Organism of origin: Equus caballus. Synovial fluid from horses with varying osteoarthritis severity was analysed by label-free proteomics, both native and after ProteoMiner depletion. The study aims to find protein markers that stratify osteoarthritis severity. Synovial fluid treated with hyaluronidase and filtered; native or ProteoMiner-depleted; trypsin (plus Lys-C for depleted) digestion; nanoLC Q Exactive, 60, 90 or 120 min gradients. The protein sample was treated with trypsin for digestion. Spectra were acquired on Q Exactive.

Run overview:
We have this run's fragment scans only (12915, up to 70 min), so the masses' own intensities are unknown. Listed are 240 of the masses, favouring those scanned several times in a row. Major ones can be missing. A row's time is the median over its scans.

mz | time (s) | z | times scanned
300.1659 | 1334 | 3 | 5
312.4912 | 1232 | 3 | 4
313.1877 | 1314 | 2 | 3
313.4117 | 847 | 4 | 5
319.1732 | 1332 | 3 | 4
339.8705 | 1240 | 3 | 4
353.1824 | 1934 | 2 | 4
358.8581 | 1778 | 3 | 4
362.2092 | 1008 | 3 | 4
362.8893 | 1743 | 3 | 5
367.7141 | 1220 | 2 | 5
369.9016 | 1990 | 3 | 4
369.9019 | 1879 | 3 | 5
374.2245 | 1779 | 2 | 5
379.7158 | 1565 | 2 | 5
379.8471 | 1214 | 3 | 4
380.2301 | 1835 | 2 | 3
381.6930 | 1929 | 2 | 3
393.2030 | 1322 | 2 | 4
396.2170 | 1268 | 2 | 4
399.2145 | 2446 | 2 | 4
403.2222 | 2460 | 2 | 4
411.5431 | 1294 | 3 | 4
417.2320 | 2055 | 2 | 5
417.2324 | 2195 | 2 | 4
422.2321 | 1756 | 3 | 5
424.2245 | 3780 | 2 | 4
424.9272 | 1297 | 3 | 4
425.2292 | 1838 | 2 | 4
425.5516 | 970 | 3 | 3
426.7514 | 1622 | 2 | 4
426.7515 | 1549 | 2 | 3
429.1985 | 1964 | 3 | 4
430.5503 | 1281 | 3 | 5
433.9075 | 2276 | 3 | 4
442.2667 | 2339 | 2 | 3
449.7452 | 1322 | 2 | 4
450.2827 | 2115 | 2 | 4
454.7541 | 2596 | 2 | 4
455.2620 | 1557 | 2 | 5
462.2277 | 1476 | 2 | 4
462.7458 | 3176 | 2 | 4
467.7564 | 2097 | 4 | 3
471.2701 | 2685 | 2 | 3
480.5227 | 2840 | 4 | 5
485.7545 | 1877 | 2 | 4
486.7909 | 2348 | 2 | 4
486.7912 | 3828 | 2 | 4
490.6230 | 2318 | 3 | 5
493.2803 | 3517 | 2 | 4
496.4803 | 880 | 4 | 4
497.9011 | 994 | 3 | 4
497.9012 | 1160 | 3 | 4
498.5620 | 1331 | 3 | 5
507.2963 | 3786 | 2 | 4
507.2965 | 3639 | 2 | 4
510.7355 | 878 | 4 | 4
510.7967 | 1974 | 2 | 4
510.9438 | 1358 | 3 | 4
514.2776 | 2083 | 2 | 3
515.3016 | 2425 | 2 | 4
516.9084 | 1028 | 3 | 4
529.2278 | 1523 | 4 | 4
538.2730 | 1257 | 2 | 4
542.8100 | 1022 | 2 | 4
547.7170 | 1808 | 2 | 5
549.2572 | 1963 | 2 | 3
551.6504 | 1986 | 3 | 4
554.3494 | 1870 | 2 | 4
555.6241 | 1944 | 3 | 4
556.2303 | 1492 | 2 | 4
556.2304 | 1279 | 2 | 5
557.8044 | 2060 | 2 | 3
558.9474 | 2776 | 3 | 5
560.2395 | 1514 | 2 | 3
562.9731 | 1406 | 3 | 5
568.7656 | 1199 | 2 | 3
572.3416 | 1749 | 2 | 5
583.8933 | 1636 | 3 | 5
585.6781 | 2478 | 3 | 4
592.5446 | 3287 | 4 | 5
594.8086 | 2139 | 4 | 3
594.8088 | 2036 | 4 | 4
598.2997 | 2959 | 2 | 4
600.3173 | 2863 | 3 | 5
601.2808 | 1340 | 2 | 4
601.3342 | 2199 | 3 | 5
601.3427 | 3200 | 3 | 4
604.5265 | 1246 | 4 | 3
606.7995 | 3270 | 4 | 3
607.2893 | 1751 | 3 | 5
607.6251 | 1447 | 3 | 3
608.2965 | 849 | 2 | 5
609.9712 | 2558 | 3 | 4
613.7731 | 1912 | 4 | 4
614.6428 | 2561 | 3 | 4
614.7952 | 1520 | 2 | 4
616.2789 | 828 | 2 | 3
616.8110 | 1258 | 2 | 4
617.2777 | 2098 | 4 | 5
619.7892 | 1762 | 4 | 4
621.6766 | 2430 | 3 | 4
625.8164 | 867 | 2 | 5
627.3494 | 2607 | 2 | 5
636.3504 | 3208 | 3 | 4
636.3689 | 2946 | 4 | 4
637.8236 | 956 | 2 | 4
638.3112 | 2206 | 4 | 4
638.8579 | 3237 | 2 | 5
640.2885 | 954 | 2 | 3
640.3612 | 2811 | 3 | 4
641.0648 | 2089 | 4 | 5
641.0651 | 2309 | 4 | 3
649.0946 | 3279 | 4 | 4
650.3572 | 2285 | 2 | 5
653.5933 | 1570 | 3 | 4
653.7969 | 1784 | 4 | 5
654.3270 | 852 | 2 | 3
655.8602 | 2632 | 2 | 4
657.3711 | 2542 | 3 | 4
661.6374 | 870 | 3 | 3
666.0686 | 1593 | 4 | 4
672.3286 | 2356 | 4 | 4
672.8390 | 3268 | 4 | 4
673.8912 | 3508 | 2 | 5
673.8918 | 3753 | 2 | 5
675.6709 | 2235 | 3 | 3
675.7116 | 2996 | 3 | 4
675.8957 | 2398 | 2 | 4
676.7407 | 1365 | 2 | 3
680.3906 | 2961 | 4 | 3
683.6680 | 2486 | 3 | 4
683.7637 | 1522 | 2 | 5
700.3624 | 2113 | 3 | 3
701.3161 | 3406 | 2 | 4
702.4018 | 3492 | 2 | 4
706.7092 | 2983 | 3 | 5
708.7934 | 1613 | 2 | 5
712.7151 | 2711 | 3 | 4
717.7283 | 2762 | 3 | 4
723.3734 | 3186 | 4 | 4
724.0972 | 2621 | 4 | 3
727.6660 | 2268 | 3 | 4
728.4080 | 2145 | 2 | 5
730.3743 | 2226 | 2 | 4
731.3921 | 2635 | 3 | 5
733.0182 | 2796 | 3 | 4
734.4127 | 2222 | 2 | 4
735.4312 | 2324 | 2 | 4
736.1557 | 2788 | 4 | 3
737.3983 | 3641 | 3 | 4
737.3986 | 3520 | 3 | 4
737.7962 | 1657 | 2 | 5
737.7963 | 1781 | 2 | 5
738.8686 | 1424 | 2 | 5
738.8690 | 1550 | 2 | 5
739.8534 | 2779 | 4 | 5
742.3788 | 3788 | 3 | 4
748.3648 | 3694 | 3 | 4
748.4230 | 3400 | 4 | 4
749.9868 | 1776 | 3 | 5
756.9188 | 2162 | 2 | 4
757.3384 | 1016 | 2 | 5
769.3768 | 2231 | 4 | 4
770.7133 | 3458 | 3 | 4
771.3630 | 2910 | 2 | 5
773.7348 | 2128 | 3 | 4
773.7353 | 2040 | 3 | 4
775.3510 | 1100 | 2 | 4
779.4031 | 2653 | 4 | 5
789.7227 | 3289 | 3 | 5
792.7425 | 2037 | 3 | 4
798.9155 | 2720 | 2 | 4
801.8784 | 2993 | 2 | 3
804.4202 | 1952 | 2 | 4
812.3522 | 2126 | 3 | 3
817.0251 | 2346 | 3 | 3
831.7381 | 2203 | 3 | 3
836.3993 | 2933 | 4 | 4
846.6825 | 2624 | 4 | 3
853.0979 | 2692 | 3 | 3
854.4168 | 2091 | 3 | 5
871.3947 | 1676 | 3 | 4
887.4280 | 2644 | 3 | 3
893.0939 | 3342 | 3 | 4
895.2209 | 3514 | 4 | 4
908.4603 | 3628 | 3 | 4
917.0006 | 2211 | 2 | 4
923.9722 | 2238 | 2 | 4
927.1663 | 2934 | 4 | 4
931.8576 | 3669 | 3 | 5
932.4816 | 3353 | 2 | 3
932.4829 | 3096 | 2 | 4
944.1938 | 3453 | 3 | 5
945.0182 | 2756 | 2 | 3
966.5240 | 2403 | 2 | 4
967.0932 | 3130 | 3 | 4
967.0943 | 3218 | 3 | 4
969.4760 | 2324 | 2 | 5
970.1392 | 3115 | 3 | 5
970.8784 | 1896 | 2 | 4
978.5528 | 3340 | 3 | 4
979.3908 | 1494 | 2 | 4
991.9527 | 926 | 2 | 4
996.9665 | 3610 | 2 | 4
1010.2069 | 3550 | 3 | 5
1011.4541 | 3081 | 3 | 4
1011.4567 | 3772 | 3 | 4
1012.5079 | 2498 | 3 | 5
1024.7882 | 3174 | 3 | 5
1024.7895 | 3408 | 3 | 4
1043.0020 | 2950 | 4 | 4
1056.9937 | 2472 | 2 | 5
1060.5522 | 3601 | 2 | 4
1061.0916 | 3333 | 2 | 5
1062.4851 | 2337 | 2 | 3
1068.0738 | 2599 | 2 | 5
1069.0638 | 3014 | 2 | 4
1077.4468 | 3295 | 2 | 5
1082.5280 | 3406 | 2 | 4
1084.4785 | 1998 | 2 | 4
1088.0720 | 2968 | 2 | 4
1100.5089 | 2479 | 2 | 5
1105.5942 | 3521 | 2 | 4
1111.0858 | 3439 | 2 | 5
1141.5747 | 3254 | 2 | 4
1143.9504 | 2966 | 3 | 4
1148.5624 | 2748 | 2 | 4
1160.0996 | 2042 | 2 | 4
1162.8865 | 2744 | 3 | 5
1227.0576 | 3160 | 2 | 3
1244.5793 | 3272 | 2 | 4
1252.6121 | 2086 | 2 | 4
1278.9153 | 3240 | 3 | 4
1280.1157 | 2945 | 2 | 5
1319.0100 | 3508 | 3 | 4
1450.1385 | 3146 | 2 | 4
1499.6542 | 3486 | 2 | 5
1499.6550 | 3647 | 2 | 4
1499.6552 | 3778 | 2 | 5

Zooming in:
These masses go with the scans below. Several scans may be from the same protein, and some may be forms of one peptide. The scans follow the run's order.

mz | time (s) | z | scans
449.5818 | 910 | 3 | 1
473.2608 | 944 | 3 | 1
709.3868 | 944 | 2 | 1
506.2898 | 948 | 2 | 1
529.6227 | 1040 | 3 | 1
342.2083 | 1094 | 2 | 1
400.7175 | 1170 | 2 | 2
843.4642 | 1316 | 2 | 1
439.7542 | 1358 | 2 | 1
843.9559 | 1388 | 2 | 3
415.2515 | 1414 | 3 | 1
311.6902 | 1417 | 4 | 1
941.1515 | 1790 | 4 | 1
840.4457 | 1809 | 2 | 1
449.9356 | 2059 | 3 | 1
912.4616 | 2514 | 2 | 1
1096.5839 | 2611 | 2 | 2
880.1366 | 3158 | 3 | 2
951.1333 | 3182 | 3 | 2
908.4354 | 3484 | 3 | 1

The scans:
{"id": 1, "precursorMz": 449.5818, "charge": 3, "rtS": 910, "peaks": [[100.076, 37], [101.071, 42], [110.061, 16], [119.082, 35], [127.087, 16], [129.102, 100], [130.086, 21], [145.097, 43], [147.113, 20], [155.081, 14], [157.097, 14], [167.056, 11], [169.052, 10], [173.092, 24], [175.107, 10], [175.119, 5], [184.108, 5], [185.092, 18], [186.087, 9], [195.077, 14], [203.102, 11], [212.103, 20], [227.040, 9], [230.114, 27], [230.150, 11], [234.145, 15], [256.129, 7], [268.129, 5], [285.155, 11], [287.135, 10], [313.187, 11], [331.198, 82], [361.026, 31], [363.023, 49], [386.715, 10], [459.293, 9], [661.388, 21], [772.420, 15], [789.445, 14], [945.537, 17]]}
Ion assignments: 101.071 = Imm-Q; 129.102 = y1-H2O; 130.086 = y1-NH3; 145.097 = a2; 147.113 = y1; 155.081 = b2-H2O; 157.097 = y3-H2O^2; 173.092 = b2; 175.107 = internal TT-CO; 185.092 = internal PS; 186.087 = internal QG; 203.102 = internal TT; 212.103 = internal TQ-H2O; 230.114 = internal TQ; 230.150 = y4^2; 234.145 = y2; 256.129 = b3-H2O; 285.155 = internal QGV; 287.135 = internal TQG; 313.187 = y3-H2O; 331.198 = y3; 386.715 = y7-NH3^2; 459.293 = y4; 661.388 = y6; 772.420 = y7-NH3; 789.445 = y7; 945.537 = y9
Sequence: ATTQGVQTTKPSK 99%
Source protein: Immmunoglobulin lambda light chain variable region (IGL, A0A0A1E981)

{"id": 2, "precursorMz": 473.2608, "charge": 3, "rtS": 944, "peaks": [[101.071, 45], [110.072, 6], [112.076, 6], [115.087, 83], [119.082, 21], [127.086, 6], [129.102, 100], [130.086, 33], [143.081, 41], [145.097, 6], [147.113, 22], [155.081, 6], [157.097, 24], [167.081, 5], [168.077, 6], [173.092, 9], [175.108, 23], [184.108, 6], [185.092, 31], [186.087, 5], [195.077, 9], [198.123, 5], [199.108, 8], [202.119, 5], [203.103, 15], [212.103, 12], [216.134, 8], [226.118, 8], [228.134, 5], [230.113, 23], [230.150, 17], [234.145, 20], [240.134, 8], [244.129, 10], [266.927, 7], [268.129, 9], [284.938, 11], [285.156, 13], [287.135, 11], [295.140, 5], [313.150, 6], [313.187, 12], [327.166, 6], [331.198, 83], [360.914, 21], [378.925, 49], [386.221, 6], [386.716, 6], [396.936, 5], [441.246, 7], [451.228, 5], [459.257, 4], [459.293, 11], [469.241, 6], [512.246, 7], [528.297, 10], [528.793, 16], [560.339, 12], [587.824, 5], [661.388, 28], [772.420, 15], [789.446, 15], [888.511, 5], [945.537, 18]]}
Relative to scan 1, this peptide measures about 71.04 Da heavier. The peaks in common include that scan's y1, y2, y3, y4, y4^2, y6, y7 and y9. Shifted by that mass: scan 1's b2 to 244.129 (b3 here).
Ion assignments: 101.071 = Imm-Q; 115.087 = a2; 129.102 = y1-H2O; 130.086 = y1-NH3; 143.081 = b2; 145.097 = internal AT-CO; 147.113 = y1; 155.081 = internal AT-H2O; 157.097 = y3-H2O^2; 167.081 = internal PS-H2O; 173.092 = internal AT; 175.108 = internal TT-CO; 185.092 = internal PS; 186.087 = internal QG; 202.119 = internal TQ-CO; 203.103 = internal TT; 212.103 = internal TQ-H2O; 216.134 = a3; 226.118 = b3-H2O; 228.134 = internal VQ; 230.113 = internal TQ; 230.150 = y4^2; 234.145 = y2; 244.129 = b3; 285.156 = internal QGV; 287.135 = internal TQG; 313.187 = y3-H2O; 327.166 = b4-H2O; 331.198 = y3; 386.221 = y7-H2O^2; 386.716 = y7-NH3^2; 459.257 = internal QTTK; 459.293 = y4; 512.246 = b6-H2O; 528.297 = y10-H2O^2; 560.339 = y5; 587.824 = y11^2; 661.388 = y6; 772.420 = y7-NH3; 789.446 = y7; 888.511 = y8; 945.537 = y9
Sequence: AATTQGVQTTKPSK 99%
Source protein: Immmunoglobulin lambda light chain variable region (IGL, A0A0A1E981)

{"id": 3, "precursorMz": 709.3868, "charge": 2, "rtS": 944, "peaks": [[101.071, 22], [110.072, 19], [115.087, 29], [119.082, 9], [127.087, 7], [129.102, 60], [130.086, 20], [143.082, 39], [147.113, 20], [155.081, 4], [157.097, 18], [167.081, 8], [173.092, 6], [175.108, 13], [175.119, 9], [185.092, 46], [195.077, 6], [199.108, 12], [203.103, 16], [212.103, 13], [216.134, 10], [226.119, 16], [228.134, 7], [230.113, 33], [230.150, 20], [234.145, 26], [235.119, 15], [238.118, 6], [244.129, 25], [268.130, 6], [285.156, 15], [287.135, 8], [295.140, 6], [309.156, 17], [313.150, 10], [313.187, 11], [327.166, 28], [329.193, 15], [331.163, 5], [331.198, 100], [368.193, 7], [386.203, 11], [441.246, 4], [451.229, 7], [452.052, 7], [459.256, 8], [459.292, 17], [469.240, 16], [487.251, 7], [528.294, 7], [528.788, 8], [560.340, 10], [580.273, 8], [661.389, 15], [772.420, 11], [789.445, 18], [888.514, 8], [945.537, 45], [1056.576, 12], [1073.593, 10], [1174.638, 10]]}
The same neutral mass as scan 2, at another charge and at about the same time. Shared peaks include that scan's y2, y3, y4, y5, y6, y7, y8 and y9.
Ion assignments: 101.071 = Imm-Q; 115.087 = a2; 129.102 = y1-H2O; 130.086 = y1-NH3; 143.082 = b2; 147.113 = y1; 155.081 = internal AT-H2O; 157.097 = internal GV; 167.081 = internal PS-H2O; 173.092 = internal AT; 175.108 = internal TT-CO; 185.092 = internal PS; 203.103 = internal TT; 212.103 = internal TQ-H2O; 216.134 = a3; 226.119 = b3-H2O; 228.134 = internal VQ; 230.113 = internal TQ; 230.150 = internal TK; 234.145 = y2; 244.129 = b3; 285.156 = internal QGV; 287.135 = internal TQG; 313.150 = internal TTQ-H2O; 313.187 = y3-H2O; 327.166 = b4-H2O; 331.163 = internal TTQ; 331.198 = y3; 386.203 = internal TQGV; 459.256 = internal QTTK; 459.292 = y4; 528.294 = y10-H2O^2; 528.788 = y10-NH3^2; 560.340 = y5; 661.389 = y6; 772.420 = y7-NH3; 789.445 = y7; 888.514 = y8; 945.537 = y9; 1056.576 = y10-NH3; 1073.593 = y10; 1174.638 = y11
Sequence: AATTQGVQTTKPSK 99%
Source protein: Immmunoglobulin lambda light chain variable region (IGL, A0A0A1E981)

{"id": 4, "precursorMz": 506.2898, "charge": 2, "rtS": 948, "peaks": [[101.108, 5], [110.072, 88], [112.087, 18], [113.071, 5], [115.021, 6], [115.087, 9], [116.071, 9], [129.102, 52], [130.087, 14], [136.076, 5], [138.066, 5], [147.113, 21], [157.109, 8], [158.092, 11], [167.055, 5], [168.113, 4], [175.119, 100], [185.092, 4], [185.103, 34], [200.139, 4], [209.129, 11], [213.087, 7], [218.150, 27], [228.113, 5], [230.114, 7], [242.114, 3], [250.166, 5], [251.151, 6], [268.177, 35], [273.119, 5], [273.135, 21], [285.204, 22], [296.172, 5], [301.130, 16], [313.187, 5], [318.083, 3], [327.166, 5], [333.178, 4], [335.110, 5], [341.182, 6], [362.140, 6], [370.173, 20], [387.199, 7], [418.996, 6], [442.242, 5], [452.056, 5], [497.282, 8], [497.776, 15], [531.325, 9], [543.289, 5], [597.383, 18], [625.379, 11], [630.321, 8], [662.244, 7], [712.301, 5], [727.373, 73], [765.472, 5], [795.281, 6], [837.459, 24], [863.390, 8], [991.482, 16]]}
Ion assignments: 101.108 = a1; 112.087 = Imm-R-NH3; 157.109 = y1-H2O; 158.092 = y1-NH3; 175.119 = y1; 185.092 = internal PS; 213.087 = internal PD; 242.114 = internal PSG; 268.177 = b2-NH3; 273.119 = y2-NH3; 285.204 = b2; 341.182 = internal PSGV; 370.173 = y3-NH3; 387.199 = y3; 442.242 = y8^2; 497.282 = parent-H2O^2; 497.776 = parent-NH3^2; 543.289 = y5; 597.383 = a6; 625.379 = b6; 630.321 = y6; 727.373 = y7; 837.459 = b8
Sequence: KRPSGVPDR 99%
Source protein: a variant or close relative of Immmunoglobulin lambda light chain variable region (IGL, A0A0A1E981)

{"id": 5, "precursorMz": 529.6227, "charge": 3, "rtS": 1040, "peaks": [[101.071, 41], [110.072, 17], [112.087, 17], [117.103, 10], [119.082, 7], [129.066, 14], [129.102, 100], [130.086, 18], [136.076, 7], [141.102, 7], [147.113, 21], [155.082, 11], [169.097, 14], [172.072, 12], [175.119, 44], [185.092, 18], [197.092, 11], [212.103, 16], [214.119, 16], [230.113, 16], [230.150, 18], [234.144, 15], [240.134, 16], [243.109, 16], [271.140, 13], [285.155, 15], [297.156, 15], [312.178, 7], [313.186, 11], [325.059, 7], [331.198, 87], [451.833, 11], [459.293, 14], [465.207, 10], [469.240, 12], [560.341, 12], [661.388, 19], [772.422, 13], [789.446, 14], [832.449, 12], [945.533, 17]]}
Ion assignments: 101.071 = Imm-Q; 129.102 = y1-H2O; 130.086 = y1-NH3; 147.113 = y1; 172.072 = b2; 230.150 = y4^2; 234.144 = y2; 243.109 = b3; 285.155 = internal QGV; 313.186 = y3-H2O; 331.198 = y3; 459.293 = y4; 560.341 = y5; 661.388 = y6; 772.422 = y7-NH3; 789.446 = y7; 945.533 = y9
Sequence: NGAAISQGVQTTKPSK 99%
Source protein: a variant or close relative of Immmunoglobulin lambda light chain variable region (IGL, A0A0A1E981)

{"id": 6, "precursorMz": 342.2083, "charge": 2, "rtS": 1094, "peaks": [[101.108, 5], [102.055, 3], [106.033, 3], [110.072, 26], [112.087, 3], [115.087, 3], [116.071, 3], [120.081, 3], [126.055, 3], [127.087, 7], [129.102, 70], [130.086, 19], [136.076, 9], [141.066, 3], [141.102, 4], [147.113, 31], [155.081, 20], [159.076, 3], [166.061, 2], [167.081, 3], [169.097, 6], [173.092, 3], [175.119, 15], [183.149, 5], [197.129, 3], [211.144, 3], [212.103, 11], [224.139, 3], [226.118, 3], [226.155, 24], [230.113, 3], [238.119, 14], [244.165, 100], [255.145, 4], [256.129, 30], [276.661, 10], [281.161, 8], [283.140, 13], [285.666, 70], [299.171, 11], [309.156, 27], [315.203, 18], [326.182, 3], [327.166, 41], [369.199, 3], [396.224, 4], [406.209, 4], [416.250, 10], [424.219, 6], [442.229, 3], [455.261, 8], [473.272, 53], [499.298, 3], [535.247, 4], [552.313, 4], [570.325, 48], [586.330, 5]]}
Ion assignments: 101.108 = Imm-K; 129.102 = y1-H2O; 130.086 = y1-NH3; 141.066 = internal TG-H2O; 141.102 = internal AP-CO; 147.113 = y1; 159.076 = internal TG; 169.097 = internal AP; 183.149 = a2; 211.144 = b2; 212.103 = internal TGA-H2O; 226.118 = internal GAP; 226.155 = y2-H2O; 230.113 = internal TGA; 238.119 = internal PTG-H2O; 244.165 = y2; 256.129 = internal PTG; 276.661 = y6-H2O^2; 285.666 = y6^2; 315.203 = y3; 327.166 = internal PTGA; 424.219 = internal PTGAP; 455.261 = y5-H2O; 473.272 = y5; 552.313 = y6-H2O; 570.325 = y6
Sequence: LPTGAPK 80%; or another sequence or form 20%

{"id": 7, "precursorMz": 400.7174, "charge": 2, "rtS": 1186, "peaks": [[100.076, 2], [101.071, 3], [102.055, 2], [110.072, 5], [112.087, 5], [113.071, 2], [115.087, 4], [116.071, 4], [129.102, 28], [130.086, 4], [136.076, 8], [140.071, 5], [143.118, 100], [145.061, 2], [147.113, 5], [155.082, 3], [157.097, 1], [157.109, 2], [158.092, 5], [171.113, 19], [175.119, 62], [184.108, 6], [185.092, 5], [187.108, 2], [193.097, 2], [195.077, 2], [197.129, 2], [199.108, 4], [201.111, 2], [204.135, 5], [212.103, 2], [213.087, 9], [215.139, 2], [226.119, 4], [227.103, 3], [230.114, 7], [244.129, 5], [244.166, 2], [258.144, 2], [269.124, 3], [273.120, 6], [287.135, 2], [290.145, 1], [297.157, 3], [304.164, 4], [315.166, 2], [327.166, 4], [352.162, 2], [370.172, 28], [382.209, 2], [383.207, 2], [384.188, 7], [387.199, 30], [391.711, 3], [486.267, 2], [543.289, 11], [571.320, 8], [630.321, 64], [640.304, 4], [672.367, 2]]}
Ion assignments: 112.087 = Imm-R-NH3; 129.102 = internal GV-CO; 143.118 = a1; 145.061 = internal SG; 157.097 = internal GV; 157.109 = y1-H2O; 158.092 = y1-NH3; 171.113 = b1; 175.119 = y1; 185.092 = internal PD-CO; 197.129 = internal VP; 213.087 = internal PD; 226.119 = internal SGV-H2O; 244.129 = internal SGV; 258.144 = b2; 273.120 = y2-NH3; 290.145 = y2; 297.157 = b3-H2O; 315.166 = b3; 370.172 = y3-NH3; 387.199 = y3; 391.711 = parent-H2O^2; 486.267 = y4; 543.289 = y5; 630.321 = y6
Sequence: (cam)-LSGVPDR 90%
Source protein: Immunoglobulin V-set domain-containing protein (A0A5F5PZ33)

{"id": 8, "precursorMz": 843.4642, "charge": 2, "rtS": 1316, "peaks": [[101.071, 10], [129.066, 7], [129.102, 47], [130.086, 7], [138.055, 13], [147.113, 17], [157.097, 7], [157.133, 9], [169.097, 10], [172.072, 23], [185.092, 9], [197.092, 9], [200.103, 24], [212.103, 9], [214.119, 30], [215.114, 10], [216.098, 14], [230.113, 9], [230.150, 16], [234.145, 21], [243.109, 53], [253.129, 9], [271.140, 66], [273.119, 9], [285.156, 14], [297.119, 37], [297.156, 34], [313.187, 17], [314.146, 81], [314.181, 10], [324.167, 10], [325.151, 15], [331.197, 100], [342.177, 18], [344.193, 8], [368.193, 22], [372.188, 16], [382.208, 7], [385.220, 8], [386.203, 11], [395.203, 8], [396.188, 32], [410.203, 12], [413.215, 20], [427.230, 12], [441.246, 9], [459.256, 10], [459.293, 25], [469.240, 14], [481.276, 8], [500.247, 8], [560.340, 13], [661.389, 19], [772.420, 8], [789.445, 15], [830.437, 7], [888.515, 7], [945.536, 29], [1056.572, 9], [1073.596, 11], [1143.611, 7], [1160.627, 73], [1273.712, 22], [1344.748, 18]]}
Relative to scan 5, the neutral mass is about 99.07 Da heavier. The peaks in common include that scan's y1, y2, y3, y4, y5, y6, y7 and y9. Shifted by that mass: that scan's b2 to 271.140 (b3 here), b3 to 342.177 (b4 here).
Ion assignments: 101.071 = Imm-Q; 129.066 = internal GA; 129.102 = y1-H2O; 130.086 = y1-NH3; 147.113 = y1; 157.097 = internal GV; 172.072 = internal NG; 185.092 = internal PS; 197.092 = b2-NH3; 200.103 = internal GAA; 212.103 = internal QT-H2O; 214.119 = b2; 216.098 = internal SQ; 230.113 = internal QT; 230.150 = internal TK; 234.145 = y2; 243.109 = internal NGA; 253.129 = b3-H2O; 271.140 = b3; 273.119 = internal SQG; 285.156 = internal QGV; 313.187 = y3-H2O; 314.146 = internal NGAA; 314.181 = a4; 324.167 = b4-H2O; 325.151 = b4-NH3; 331.197 = y3; 342.177 = b4; 372.188 = internal SQGV; 385.220 = a5; 386.203 = internal ISQG; 395.203 = b5-H2O; 396.188 = b5-NH3; 413.215 = b5; 459.256 = internal QTTK; 459.293 = y4; 560.340 = y5; 661.389 = y6; 772.420 = y7-NH3; 789.445 = y7; 888.515 = y8; 945.536 = y9; 1056.572 = y10-NH3; 1073.596 = y10; 1160.627 = y11; 1273.712 = y12; 1344.748 = y13
Sequence: VNGAAISQGVQTTKPSK 98%
Source protein: a variant or close relative of Immmunoglobulin lambda light chain variable region (IGL, A0A0A1E981)

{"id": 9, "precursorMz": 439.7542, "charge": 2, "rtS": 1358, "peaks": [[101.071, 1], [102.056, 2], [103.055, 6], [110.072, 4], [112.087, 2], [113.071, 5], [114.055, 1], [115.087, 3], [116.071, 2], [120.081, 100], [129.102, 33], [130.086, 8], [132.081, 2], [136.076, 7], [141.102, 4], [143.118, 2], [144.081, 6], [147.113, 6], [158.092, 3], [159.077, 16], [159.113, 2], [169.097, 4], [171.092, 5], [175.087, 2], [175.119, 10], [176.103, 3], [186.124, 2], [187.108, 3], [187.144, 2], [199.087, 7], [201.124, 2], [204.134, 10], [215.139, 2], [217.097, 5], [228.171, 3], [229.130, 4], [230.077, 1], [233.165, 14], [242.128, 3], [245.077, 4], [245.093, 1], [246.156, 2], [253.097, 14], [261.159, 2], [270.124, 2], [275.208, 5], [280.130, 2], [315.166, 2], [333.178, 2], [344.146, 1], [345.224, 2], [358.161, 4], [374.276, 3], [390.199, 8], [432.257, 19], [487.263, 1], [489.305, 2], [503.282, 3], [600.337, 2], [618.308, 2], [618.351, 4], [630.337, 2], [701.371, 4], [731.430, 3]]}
Ion assignments: 102.056 = Imm-E; 120.081 = Imm-F; 129.102 = y1-H2O; 130.086 = y1-NH3; 147.113 = y1; 228.171 = internal VK; 233.165 = a2; 245.077 = internal ED; 261.159 = b2; 275.208 = y2; 344.146 = internal EDV; 358.161 = internal LED; 374.276 = y3; 390.199 = b3; 489.305 = y4; 600.337 = y5-H2O; 618.351 = y5; 731.430 = y6
Sequence: FLEDVKK 99%
Source protein: Alpha-1-antiproteinase 2 (P38029)

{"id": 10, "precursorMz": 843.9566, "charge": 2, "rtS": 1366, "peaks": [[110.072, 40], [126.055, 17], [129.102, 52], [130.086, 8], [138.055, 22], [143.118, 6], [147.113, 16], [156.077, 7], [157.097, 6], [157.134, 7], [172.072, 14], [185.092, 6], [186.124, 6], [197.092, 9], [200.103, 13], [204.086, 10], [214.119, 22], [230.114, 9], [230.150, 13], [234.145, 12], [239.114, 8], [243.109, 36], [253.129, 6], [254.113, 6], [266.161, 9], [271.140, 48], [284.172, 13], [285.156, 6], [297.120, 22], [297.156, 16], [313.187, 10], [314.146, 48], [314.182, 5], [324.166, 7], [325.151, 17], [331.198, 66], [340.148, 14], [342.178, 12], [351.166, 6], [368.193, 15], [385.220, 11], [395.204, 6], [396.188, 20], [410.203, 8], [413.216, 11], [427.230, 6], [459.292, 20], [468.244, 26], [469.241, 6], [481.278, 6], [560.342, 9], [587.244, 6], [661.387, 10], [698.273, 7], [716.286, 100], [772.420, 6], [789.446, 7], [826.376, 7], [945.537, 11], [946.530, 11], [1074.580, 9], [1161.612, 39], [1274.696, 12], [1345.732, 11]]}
Against scan 8, the neutral mass is about 0.98 Da heavier. Recurring here: that scan's y1, y2, y3, y4, y5, y6, y7 and y9. Shifted by that mass: scan 8's y10 to 1074.580, y11 to 1161.612, y12 to 1274.696, y13 to 1345.732.
Ion assignments: 129.102 = y1-H2O; 130.086 = y1-NH3; 147.113 = y1; 157.097 = internal GV; 172.072 = internal NG; 185.092 = internal PS; 186.124 = a2; 197.092 = b2-NH3; 200.103 = internal GAA; 214.119 = b2; 230.114 = internal QT; 230.150 = internal TK; 234.145 = y2; 243.109 = internal NGA; 253.129 = b3-H2O; 254.113 = b3-NH3; 271.140 = b3; 285.156 = internal GVQ; 313.187 = y3-H2O; 314.146 = internal NGAA; 314.182 = a4; 324.166 = b4-H2O; 325.151 = b4-NH3; 331.198 = y3; 342.178 = b4; 385.220 = a5; 395.204 = b5-H2O; 396.188 = b5-NH3; 413.216 = b5; 459.292 = y4; 560.342 = y5; 661.387 = y6; 772.420 = y7-NH3; 789.446 = y7; 945.537 = y9; 1074.580 = y10; 1161.612 = y11; 1274.696 = y12; 1345.732 = y13
Sequence: VNGAAISQ(deam)GVQTTKPSK 95%
Source protein: a variant or close relative of Immmunoglobulin lambda light chain variable region (IGL, A0A0A1E981)

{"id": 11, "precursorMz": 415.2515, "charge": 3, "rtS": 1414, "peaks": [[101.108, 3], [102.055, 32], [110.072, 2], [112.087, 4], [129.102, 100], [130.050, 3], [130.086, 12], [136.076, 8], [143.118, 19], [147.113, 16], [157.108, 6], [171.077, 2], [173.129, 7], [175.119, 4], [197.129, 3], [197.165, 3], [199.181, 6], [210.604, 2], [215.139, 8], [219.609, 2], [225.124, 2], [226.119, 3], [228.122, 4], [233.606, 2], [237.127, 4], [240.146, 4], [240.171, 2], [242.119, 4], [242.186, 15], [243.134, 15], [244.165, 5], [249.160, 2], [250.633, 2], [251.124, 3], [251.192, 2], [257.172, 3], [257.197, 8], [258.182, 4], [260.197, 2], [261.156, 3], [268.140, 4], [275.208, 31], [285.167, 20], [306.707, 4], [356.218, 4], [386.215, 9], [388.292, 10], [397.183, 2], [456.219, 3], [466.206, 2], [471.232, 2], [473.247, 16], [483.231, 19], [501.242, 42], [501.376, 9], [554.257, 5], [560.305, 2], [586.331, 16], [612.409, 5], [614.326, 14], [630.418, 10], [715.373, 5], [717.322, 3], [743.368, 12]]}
Ion assignments: 101.108 = Imm-K; 102.055 = Imm-E; 112.087 = Imm-R-NH3; 129.102 = y1-H2O; 130.086 = y1-NH3; 147.113 = y1; 215.139 = internal LE-CO; 225.124 = internal LE-H2O; 242.119 = b4-H2O^2; 242.186 = internal IK; 243.134 = internal LE; 251.124 = b4^2; 251.192 = y4^2; 257.172 = a2; 257.197 = y2-H2O; 258.182 = y2-NH3; 268.140 = b2-NH3; 275.208 = y2; 285.167 = b2; 306.707 = y5-H2O^2; 356.218 = internal LEL; 386.215 = a3; 388.292 = y3; 397.183 = b3-NH3; 473.247 = a4; 483.231 = b4-H2O; 501.242 = b4; 501.376 = y4; 586.331 = a5; 612.409 = y5-H2O; 614.326 = b5; 630.418 = y5; 715.373 = a6; 743.368 = b6
Sequence: RQESLELIKK 99%
Source protein: Complement C3 (C3, A0A9L0RG95)

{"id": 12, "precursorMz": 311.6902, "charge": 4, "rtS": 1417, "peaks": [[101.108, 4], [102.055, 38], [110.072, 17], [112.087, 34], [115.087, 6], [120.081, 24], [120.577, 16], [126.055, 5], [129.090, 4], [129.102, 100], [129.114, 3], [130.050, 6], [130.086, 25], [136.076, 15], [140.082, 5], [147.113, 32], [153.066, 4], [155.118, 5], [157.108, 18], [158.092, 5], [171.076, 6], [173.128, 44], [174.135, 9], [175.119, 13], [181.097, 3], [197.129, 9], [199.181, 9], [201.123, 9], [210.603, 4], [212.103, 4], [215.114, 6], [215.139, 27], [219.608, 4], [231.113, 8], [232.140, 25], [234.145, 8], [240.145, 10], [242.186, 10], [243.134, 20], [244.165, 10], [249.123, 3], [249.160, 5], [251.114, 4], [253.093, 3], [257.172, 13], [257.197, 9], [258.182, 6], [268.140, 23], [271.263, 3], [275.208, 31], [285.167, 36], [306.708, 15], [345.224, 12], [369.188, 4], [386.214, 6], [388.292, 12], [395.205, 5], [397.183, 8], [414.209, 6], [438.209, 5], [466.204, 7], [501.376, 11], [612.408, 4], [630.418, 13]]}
Same neutral mass as scan 11, in a different charge state and at about the same time. The peaks in common include scan 11's b2, y1, y2, y3, y4 and y5.
Ion assignments: 101.108 = Imm-K; 102.055 = Imm-E; 112.087 = Imm-R-NH3; 129.102 = y1-H2O; 129.114 = a1; 130.086 = y1-NH3; 147.113 = y1; 257.172 = a2; 257.197 = y2-H2O; 258.182 = y2-NH3; 268.140 = b2-NH3; 275.208 = y2; 285.167 = b2; 306.708 = y5-H2O^2; 386.214 = a3; 388.292 = y3; 397.183 = b3-NH3; 414.209 = b3; 501.376 = y4; 612.408 = y5-H2O; 630.418 = y5
Sequence: RQESLELIKK 99%
Source protein: Complement C3 (C3, A0A9L0RG95)

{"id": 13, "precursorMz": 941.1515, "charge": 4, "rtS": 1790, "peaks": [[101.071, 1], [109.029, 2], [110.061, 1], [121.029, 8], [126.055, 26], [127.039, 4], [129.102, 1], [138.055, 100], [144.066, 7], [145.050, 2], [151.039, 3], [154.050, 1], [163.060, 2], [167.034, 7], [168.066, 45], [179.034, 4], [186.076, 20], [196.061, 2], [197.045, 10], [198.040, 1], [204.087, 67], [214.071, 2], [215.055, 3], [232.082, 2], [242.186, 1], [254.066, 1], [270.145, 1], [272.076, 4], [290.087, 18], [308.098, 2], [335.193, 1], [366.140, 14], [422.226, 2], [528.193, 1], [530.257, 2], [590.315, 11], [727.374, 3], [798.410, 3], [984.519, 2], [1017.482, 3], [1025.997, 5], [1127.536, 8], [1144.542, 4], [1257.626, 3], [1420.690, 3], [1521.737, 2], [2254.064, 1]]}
Ion assignments: 101.071 = Imm-Q; 129.102 = y1-H2O; 138.055 = oxonium HexNAc fragment; 144.066 = oxonium HexNAc fragment; 168.066 = oxonium HexNAc-2H2O; 186.076 = oxonium HexNAc-H2O; 204.087 = oxonium HexNAc; 270.145 = b3-H2O; 335.193 = y3; 366.140 = oxonium HexHexNAc; 422.226 = y4; 528.193 = oxonium Hex2HexNAc; 530.257 = b5; 590.315 = y6; 727.374 = y7; 798.410 = y8; 984.519 = y10; 1025.997 = Y0^2; 1144.542 = y11; 1257.626 = y12; 1420.690 = y13; 1521.737 = y14; 2254.064 = Y1
Sequence: SSLNQTYIC(cam)SVAHPASSTK plus an N-glycan near 1711 Da; its composition is open 90%
Source protein: Immunoglobulin heavy constant mu (IGHM, H9GZQ9)

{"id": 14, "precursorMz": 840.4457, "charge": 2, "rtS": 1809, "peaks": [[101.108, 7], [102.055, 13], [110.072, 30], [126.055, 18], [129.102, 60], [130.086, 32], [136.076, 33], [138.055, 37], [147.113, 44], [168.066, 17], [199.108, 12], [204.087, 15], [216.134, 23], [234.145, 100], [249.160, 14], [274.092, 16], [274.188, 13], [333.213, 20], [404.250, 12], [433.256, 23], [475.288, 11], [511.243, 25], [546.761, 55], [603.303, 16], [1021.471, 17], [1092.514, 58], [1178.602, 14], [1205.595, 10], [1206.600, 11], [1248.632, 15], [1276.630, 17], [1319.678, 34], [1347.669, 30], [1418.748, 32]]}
Ion assignments: 101.108 = Imm-K; 102.055 = Imm-E; 129.102 = y1-H2O; 130.086 = y1-NH3; 136.076 = Imm-Y; 147.113 = y1; 199.108 = internal PT; 216.134 = y2-H2O; 234.145 = y2; 249.160 = a2; 333.213 = y3; 404.250 = y4; 433.256 = b3; 475.288 = y5; 511.243 = b8^2; 546.761 = b9^2; 603.303 = b10^2; 1021.471 = b8; 1092.514 = b9; 1205.595 = b10; 1206.600 = b10 iso1; 1248.632 = a11; 1276.630 = b11; 1319.678 = a12; 1347.669 = b12
Sequence: YIRPTC(cam)TEALAAVSK 99%
Source protein: Carboxypeptidase B2 (CPB2, A0A5F5PLV2)

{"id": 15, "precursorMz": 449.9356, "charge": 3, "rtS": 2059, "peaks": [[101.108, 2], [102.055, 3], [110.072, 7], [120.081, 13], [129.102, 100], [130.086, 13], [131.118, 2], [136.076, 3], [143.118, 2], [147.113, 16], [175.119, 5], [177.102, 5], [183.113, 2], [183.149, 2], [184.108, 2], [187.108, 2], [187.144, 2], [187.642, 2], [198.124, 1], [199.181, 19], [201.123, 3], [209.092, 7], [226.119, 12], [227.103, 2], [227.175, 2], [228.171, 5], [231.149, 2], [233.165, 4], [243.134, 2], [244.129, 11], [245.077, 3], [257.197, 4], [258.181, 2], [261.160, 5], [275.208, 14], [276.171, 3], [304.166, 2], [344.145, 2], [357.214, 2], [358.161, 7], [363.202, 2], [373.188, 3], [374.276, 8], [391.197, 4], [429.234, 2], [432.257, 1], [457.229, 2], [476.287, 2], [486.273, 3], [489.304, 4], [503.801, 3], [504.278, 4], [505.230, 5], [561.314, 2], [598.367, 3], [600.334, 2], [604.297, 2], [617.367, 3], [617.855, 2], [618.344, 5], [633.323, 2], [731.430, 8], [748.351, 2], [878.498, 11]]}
Compared with scan 9, this peptide measures about 469.29 Da heavier. The peaks in common include that scan's y1, y2, y3, y4, y5 and y6.
Ion assignments: 101.108 = Imm-K; 102.055 = Imm-E; 120.081 = Imm-F; 129.102 = y1-H2O; 130.086 = y1-NH3; 147.113 = y1; 187.642 = y3^2; 199.181 = a2; 227.175 = b2; 257.197 = y2-H2O; 258.181 = y2-NH3; 275.208 = y2; 344.145 = internal EDV; 357.214 = b6-NH3^2; 358.161 = internal LED; 374.276 = y3; 391.197 = internal DKF; 457.229 = internal LEDV; 489.304 = y4; 503.801 = y8^2; 505.230 = internal FLED; 561.314 = y9^2; 600.334 = b5-NH3; 617.367 = b5; 617.855 = y10^2; 618.344 = y5; 731.430 = y6; 878.498 = y7
Sequence: LLDKFLEDVKK 99%
Source protein: Alpha-1-antiproteinase 2 (P38029)

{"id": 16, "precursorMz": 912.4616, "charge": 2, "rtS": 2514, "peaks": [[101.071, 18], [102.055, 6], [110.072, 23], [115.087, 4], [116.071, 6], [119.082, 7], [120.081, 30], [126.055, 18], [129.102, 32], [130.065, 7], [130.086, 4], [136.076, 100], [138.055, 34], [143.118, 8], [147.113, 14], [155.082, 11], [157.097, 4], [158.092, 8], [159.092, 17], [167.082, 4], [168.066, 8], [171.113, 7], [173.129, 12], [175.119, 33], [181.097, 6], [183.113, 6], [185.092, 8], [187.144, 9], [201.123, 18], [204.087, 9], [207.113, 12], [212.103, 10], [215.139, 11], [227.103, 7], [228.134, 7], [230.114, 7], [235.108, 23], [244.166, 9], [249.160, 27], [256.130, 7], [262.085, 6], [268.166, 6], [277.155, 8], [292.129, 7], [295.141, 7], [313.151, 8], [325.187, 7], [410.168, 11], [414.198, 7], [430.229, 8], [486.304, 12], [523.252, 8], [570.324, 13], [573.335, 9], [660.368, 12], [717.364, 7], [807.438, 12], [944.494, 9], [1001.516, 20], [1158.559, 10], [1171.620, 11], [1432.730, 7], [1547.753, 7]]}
Ion assignments: 110.072 = Imm-H; 120.081 = Imm-F; 136.076 = Imm-Y; 143.118 = internal GL-CO; 157.097 = internal SP-CO; 158.092 = y1-NH3; 167.082 = internal SP-H2O; 171.113 = internal GL; 175.119 = y1; 185.092 = internal SP; 187.144 = internal LT-CO; 207.113 = internal FS-CO; 215.139 = internal LT; 228.134 = internal GLG; 235.108 = internal FS; 249.160 = a2; 277.155 = b2; 486.304 = y4; 573.335 = y5; 660.368 = y6; 807.438 = y7; 944.494 = y8; 1001.516 = y9; 1171.620 = y11; 1432.730 = y14; 1547.753 = y15
Sequence: YIDGGFGLGHFSSPLTR 99%
Source protein: Amine oxidase (G6PC1, F7DLT3)

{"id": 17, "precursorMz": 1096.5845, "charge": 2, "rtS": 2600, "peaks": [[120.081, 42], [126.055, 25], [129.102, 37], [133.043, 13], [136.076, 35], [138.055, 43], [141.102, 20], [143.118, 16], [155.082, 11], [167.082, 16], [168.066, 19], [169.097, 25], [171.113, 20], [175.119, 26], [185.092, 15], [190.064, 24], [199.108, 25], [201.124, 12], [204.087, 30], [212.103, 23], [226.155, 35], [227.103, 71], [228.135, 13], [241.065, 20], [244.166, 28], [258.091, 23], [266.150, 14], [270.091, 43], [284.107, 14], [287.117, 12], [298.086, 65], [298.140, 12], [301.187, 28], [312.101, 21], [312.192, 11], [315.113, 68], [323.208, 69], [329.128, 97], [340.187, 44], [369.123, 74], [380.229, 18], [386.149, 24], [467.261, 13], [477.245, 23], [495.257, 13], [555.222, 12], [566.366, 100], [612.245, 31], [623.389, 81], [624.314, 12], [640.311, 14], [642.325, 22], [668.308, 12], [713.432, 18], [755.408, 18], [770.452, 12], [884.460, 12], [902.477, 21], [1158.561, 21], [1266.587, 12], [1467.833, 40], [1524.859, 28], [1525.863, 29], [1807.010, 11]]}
Ion assignments: nothing assigned
Sequence: none found

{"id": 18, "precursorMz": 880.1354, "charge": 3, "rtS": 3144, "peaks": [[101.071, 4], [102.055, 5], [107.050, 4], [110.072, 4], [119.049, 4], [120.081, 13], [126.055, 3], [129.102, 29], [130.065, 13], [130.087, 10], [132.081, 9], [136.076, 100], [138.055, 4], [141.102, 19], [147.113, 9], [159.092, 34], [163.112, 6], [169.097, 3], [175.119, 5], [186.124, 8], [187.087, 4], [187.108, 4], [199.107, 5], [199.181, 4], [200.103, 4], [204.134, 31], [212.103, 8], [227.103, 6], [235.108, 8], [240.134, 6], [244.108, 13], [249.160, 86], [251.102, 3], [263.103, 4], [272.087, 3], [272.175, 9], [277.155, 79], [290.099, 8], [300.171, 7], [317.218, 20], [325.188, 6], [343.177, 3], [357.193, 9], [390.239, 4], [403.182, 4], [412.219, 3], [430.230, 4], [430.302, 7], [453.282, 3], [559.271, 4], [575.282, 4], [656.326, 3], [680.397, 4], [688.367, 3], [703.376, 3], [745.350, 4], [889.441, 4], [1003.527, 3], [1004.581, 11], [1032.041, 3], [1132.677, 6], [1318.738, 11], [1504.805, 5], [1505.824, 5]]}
Ion assignments: 102.055 = Imm-E; 129.102 = y1-H2O; 130.087 = y1-NH3; 136.076 = Imm-Y; 147.113 = y1; 159.092 = Imm-W; 186.124 = y2-H2O; 187.108 = y2-NH3; 204.134 = y2; 212.103 = internal PN; 244.108 = internal WG; 249.160 = a2; 251.102 = internal SY; 272.087 = internal SSD-H2O; 272.175 = internal IW-CO; 277.155 = b2; 290.099 = internal SSD; 300.171 = internal IW; 317.218 = y3; 325.188 = internal PNI; 343.177 = internal WGV; 357.193 = internal IWG; 390.239 = b3; 403.182 = internal SSDL; 412.219 = internal GEKP; 430.302 = y4; 453.282 = internal KPNI; 575.282 = internal PNISY; 680.397 = y6; 688.367 = internal PNISYI; 1003.527 = y18^2; 1004.581 = y9; 1032.041 = y19^2; 1132.677 = y10; 1318.738 = y12; 1504.805 = y13
Sequence: YLIWGVSSDLWGEKPNISYIIGK 99%
Source protein: Complement C3 (C3, A0A9L0RG95)

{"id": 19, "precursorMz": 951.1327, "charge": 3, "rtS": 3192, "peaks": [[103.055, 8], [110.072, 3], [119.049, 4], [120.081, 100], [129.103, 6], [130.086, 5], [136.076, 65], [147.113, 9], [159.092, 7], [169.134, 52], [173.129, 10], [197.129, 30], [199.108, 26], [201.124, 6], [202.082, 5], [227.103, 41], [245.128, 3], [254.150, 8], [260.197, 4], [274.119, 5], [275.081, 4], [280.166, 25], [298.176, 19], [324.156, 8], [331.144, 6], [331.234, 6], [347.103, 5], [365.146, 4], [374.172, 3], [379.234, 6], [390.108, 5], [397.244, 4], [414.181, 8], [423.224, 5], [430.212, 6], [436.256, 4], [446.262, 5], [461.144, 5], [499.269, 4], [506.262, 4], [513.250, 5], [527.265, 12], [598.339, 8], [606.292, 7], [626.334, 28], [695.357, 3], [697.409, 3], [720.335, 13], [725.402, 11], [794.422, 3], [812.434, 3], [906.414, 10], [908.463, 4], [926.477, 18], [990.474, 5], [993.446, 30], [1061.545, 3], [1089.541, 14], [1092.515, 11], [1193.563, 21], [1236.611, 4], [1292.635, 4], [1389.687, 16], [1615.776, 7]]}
Ion assignments: 120.081 = Imm-F; 129.103 = y1-H2O; 130.086 = y1-NH3; 136.076 = Imm-Y; 147.113 = y1; 159.092 = Imm-W; 169.134 = a2; 173.129 = internal VT-CO; 197.129 = b2; 199.108 = internal PE-CO; 201.124 = internal VT; 202.082 = internal SN; 227.103 = internal PE; 245.128 = internal FP; 254.150 = internal PVG; 260.197 = y2; 274.119 = internal SW; 275.081 = internal NC(cam); 280.166 = internal PVT-H2O; 298.176 = internal PVT; 324.156 = internal PEP; 331.144 = internal GC(cam)L; 331.234 = y3; 347.103 = internal C(cam)DA; 365.146 = internal SNY; 374.172 = internal FPE; 390.108 = internal NC(cam)D; 397.244 = internal PVTV; 414.181 = internal PVGC(cam); 423.224 = internal PEPV; 430.212 = internal VGC(cam)L; 446.262 = y4; 461.144 = internal NC(cam)DA; 513.250 = b5; 527.265 = internal PVGC(cam)L; 598.339 = a6; 606.292 = y5; 626.334 = b6; 697.409 = a7; 720.335 = y6; 725.402 = b7; 794.422 = b8-H2O; 812.434 = b8; 906.414 = y7; 908.463 = b9-H2O; 926.477 = b9; 993.446 = y8; 1061.545 = a10; 1089.541 = b10; 1092.515 = y9; 1193.563 = y10; 1236.611 = b11; 1292.635 = y11; 1389.687 = y12; 1615.776 = y14
Sequence: VPVGC(cam)LVSNYFPEPVTVSWNC(cam)DALK 99%
Source protein: Immunoglobulin heavy constant mu (IGHM, H9GZQ9)

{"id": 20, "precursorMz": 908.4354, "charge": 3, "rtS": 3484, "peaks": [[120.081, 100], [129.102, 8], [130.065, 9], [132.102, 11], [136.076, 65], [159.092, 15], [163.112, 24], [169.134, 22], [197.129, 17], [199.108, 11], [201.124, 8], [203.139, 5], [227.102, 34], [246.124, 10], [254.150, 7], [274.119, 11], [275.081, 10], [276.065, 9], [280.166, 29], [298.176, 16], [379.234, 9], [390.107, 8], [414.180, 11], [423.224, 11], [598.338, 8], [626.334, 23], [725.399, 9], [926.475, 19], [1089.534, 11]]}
Against scan 19, the neutral mass is about 128.09 Da lighter. Shared peaks include scan 19's b2, b6, b7, b9 and b10. Moved by the same mass: scan 19's y2 to 132.102 (y1 here), y3 to 203.139 (y2 here).
Ion assignments: 120.081 = Imm-F; 132.102 = y1; 136.076 = Imm-Y; 159.092 = Imm-W; 169.134 = a2; 197.129 = b2; 199.108 = internal PE-CO; 201.124 = internal VT; 203.139 = y2; 227.102 = internal PE; 246.124 = internal SW-CO; 254.150 = internal PVG; 274.119 = internal SW; 275.081 = internal NC(cam); 276.065 = internal C(cam)D; 280.166 = internal PVT-H2O; 298.176 = internal PVT; 390.107 = internal NC(cam)D; 414.180 = internal PVGC(cam); 423.224 = internal PEPV; 598.338 = a6; 626.334 = b6; 725.399 = b7; 926.475 = b9; 1089.534 = b10
Sequence: VPVGC(cam)LVSNYFPEPVTVSWNC(cam)DAL 90%
Source protein: Immunoglobulin heavy constant mu (IGHM, H9GZQ9)

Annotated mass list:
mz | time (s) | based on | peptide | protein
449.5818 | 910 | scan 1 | ATTQGVQTTKPSK | IGL
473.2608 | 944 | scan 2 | AATTQGVQTTKPSK | IGL
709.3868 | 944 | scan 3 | AATTQGVQTTKPSK | IGL
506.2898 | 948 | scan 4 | KRPSGVPDR | a variant or close relative of IGL
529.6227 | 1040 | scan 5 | NGAAISQGVQTTKPSK | a variant or close relative of IGL
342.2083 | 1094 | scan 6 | LPTGAPK (uncertain) | -
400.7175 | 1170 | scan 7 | (cam)-LSGVPDR | Immunoglobulin V-set domain-containing protein (A0A5F5PZ33)
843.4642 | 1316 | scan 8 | VNGAAISQGVQTTKPSK | a variant or close relative of IGL
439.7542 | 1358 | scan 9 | FLEDVKK | Alpha-1-antiproteinase 2 (P38029)
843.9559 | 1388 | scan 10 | VNGAAISQ(deam)GVQTTKPSK | a variant or close relative of IGL
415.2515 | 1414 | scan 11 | RQESLELIKK | Complement C3 (A0A9L0RG95)
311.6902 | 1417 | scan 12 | RQESLELIKK | Complement C3 (A0A9L0RG95)
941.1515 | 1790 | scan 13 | SSLNQTYIC(cam)SVAHPASSTK carrying about 1711 Da of N-glycan of unsettled composition | IGHM
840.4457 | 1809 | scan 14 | YIRPTC(cam)TEALAAVSK | CPB2
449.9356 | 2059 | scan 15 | LLDKFLEDVKK | Alpha-1-antiproteinase 2 (P38029)
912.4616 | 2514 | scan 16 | YIDGGFGLGHFSSPLTR | G6PC1
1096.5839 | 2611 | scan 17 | not assigned | -
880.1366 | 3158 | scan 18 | YLIWGVSSDLWGEKPNISYIIGK | Complement C3 (A0A9L0RG95)
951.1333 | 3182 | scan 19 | VPVGC(cam)LVSNYFPEPVTVSWNC(cam)DALK | IGHM
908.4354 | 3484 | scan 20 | VPVGC(cam)LVSNYFPEPVTVSWNC(cam)DAL | IGHM

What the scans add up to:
- Scans 1, 2, 3, 4, 5, 8 and 10: 5 peptides of Immmunoglobulin lambda light chain variable region (IGL, A0A0A1E981) or of its close relatives.
- Scans 9 and 15: 2 peptides of Alpha-1-antiproteinase 2 (P38029). These scans cover residues 153-163 of its 421 residues.
- Scans 11, 12 and 18: 2 peptides of Complement C3 (C3, A0A9L0RG95). These scans cover residues 1115-1124 and 1675-1697 of its 1736 residues.
- Scans 13, 19 and 20: 3 peptides of Immunoglobulin heavy constant mu (IGHM, H9GZQ9). These scans cover residues 152-176 and 203-221 of its 525 residues.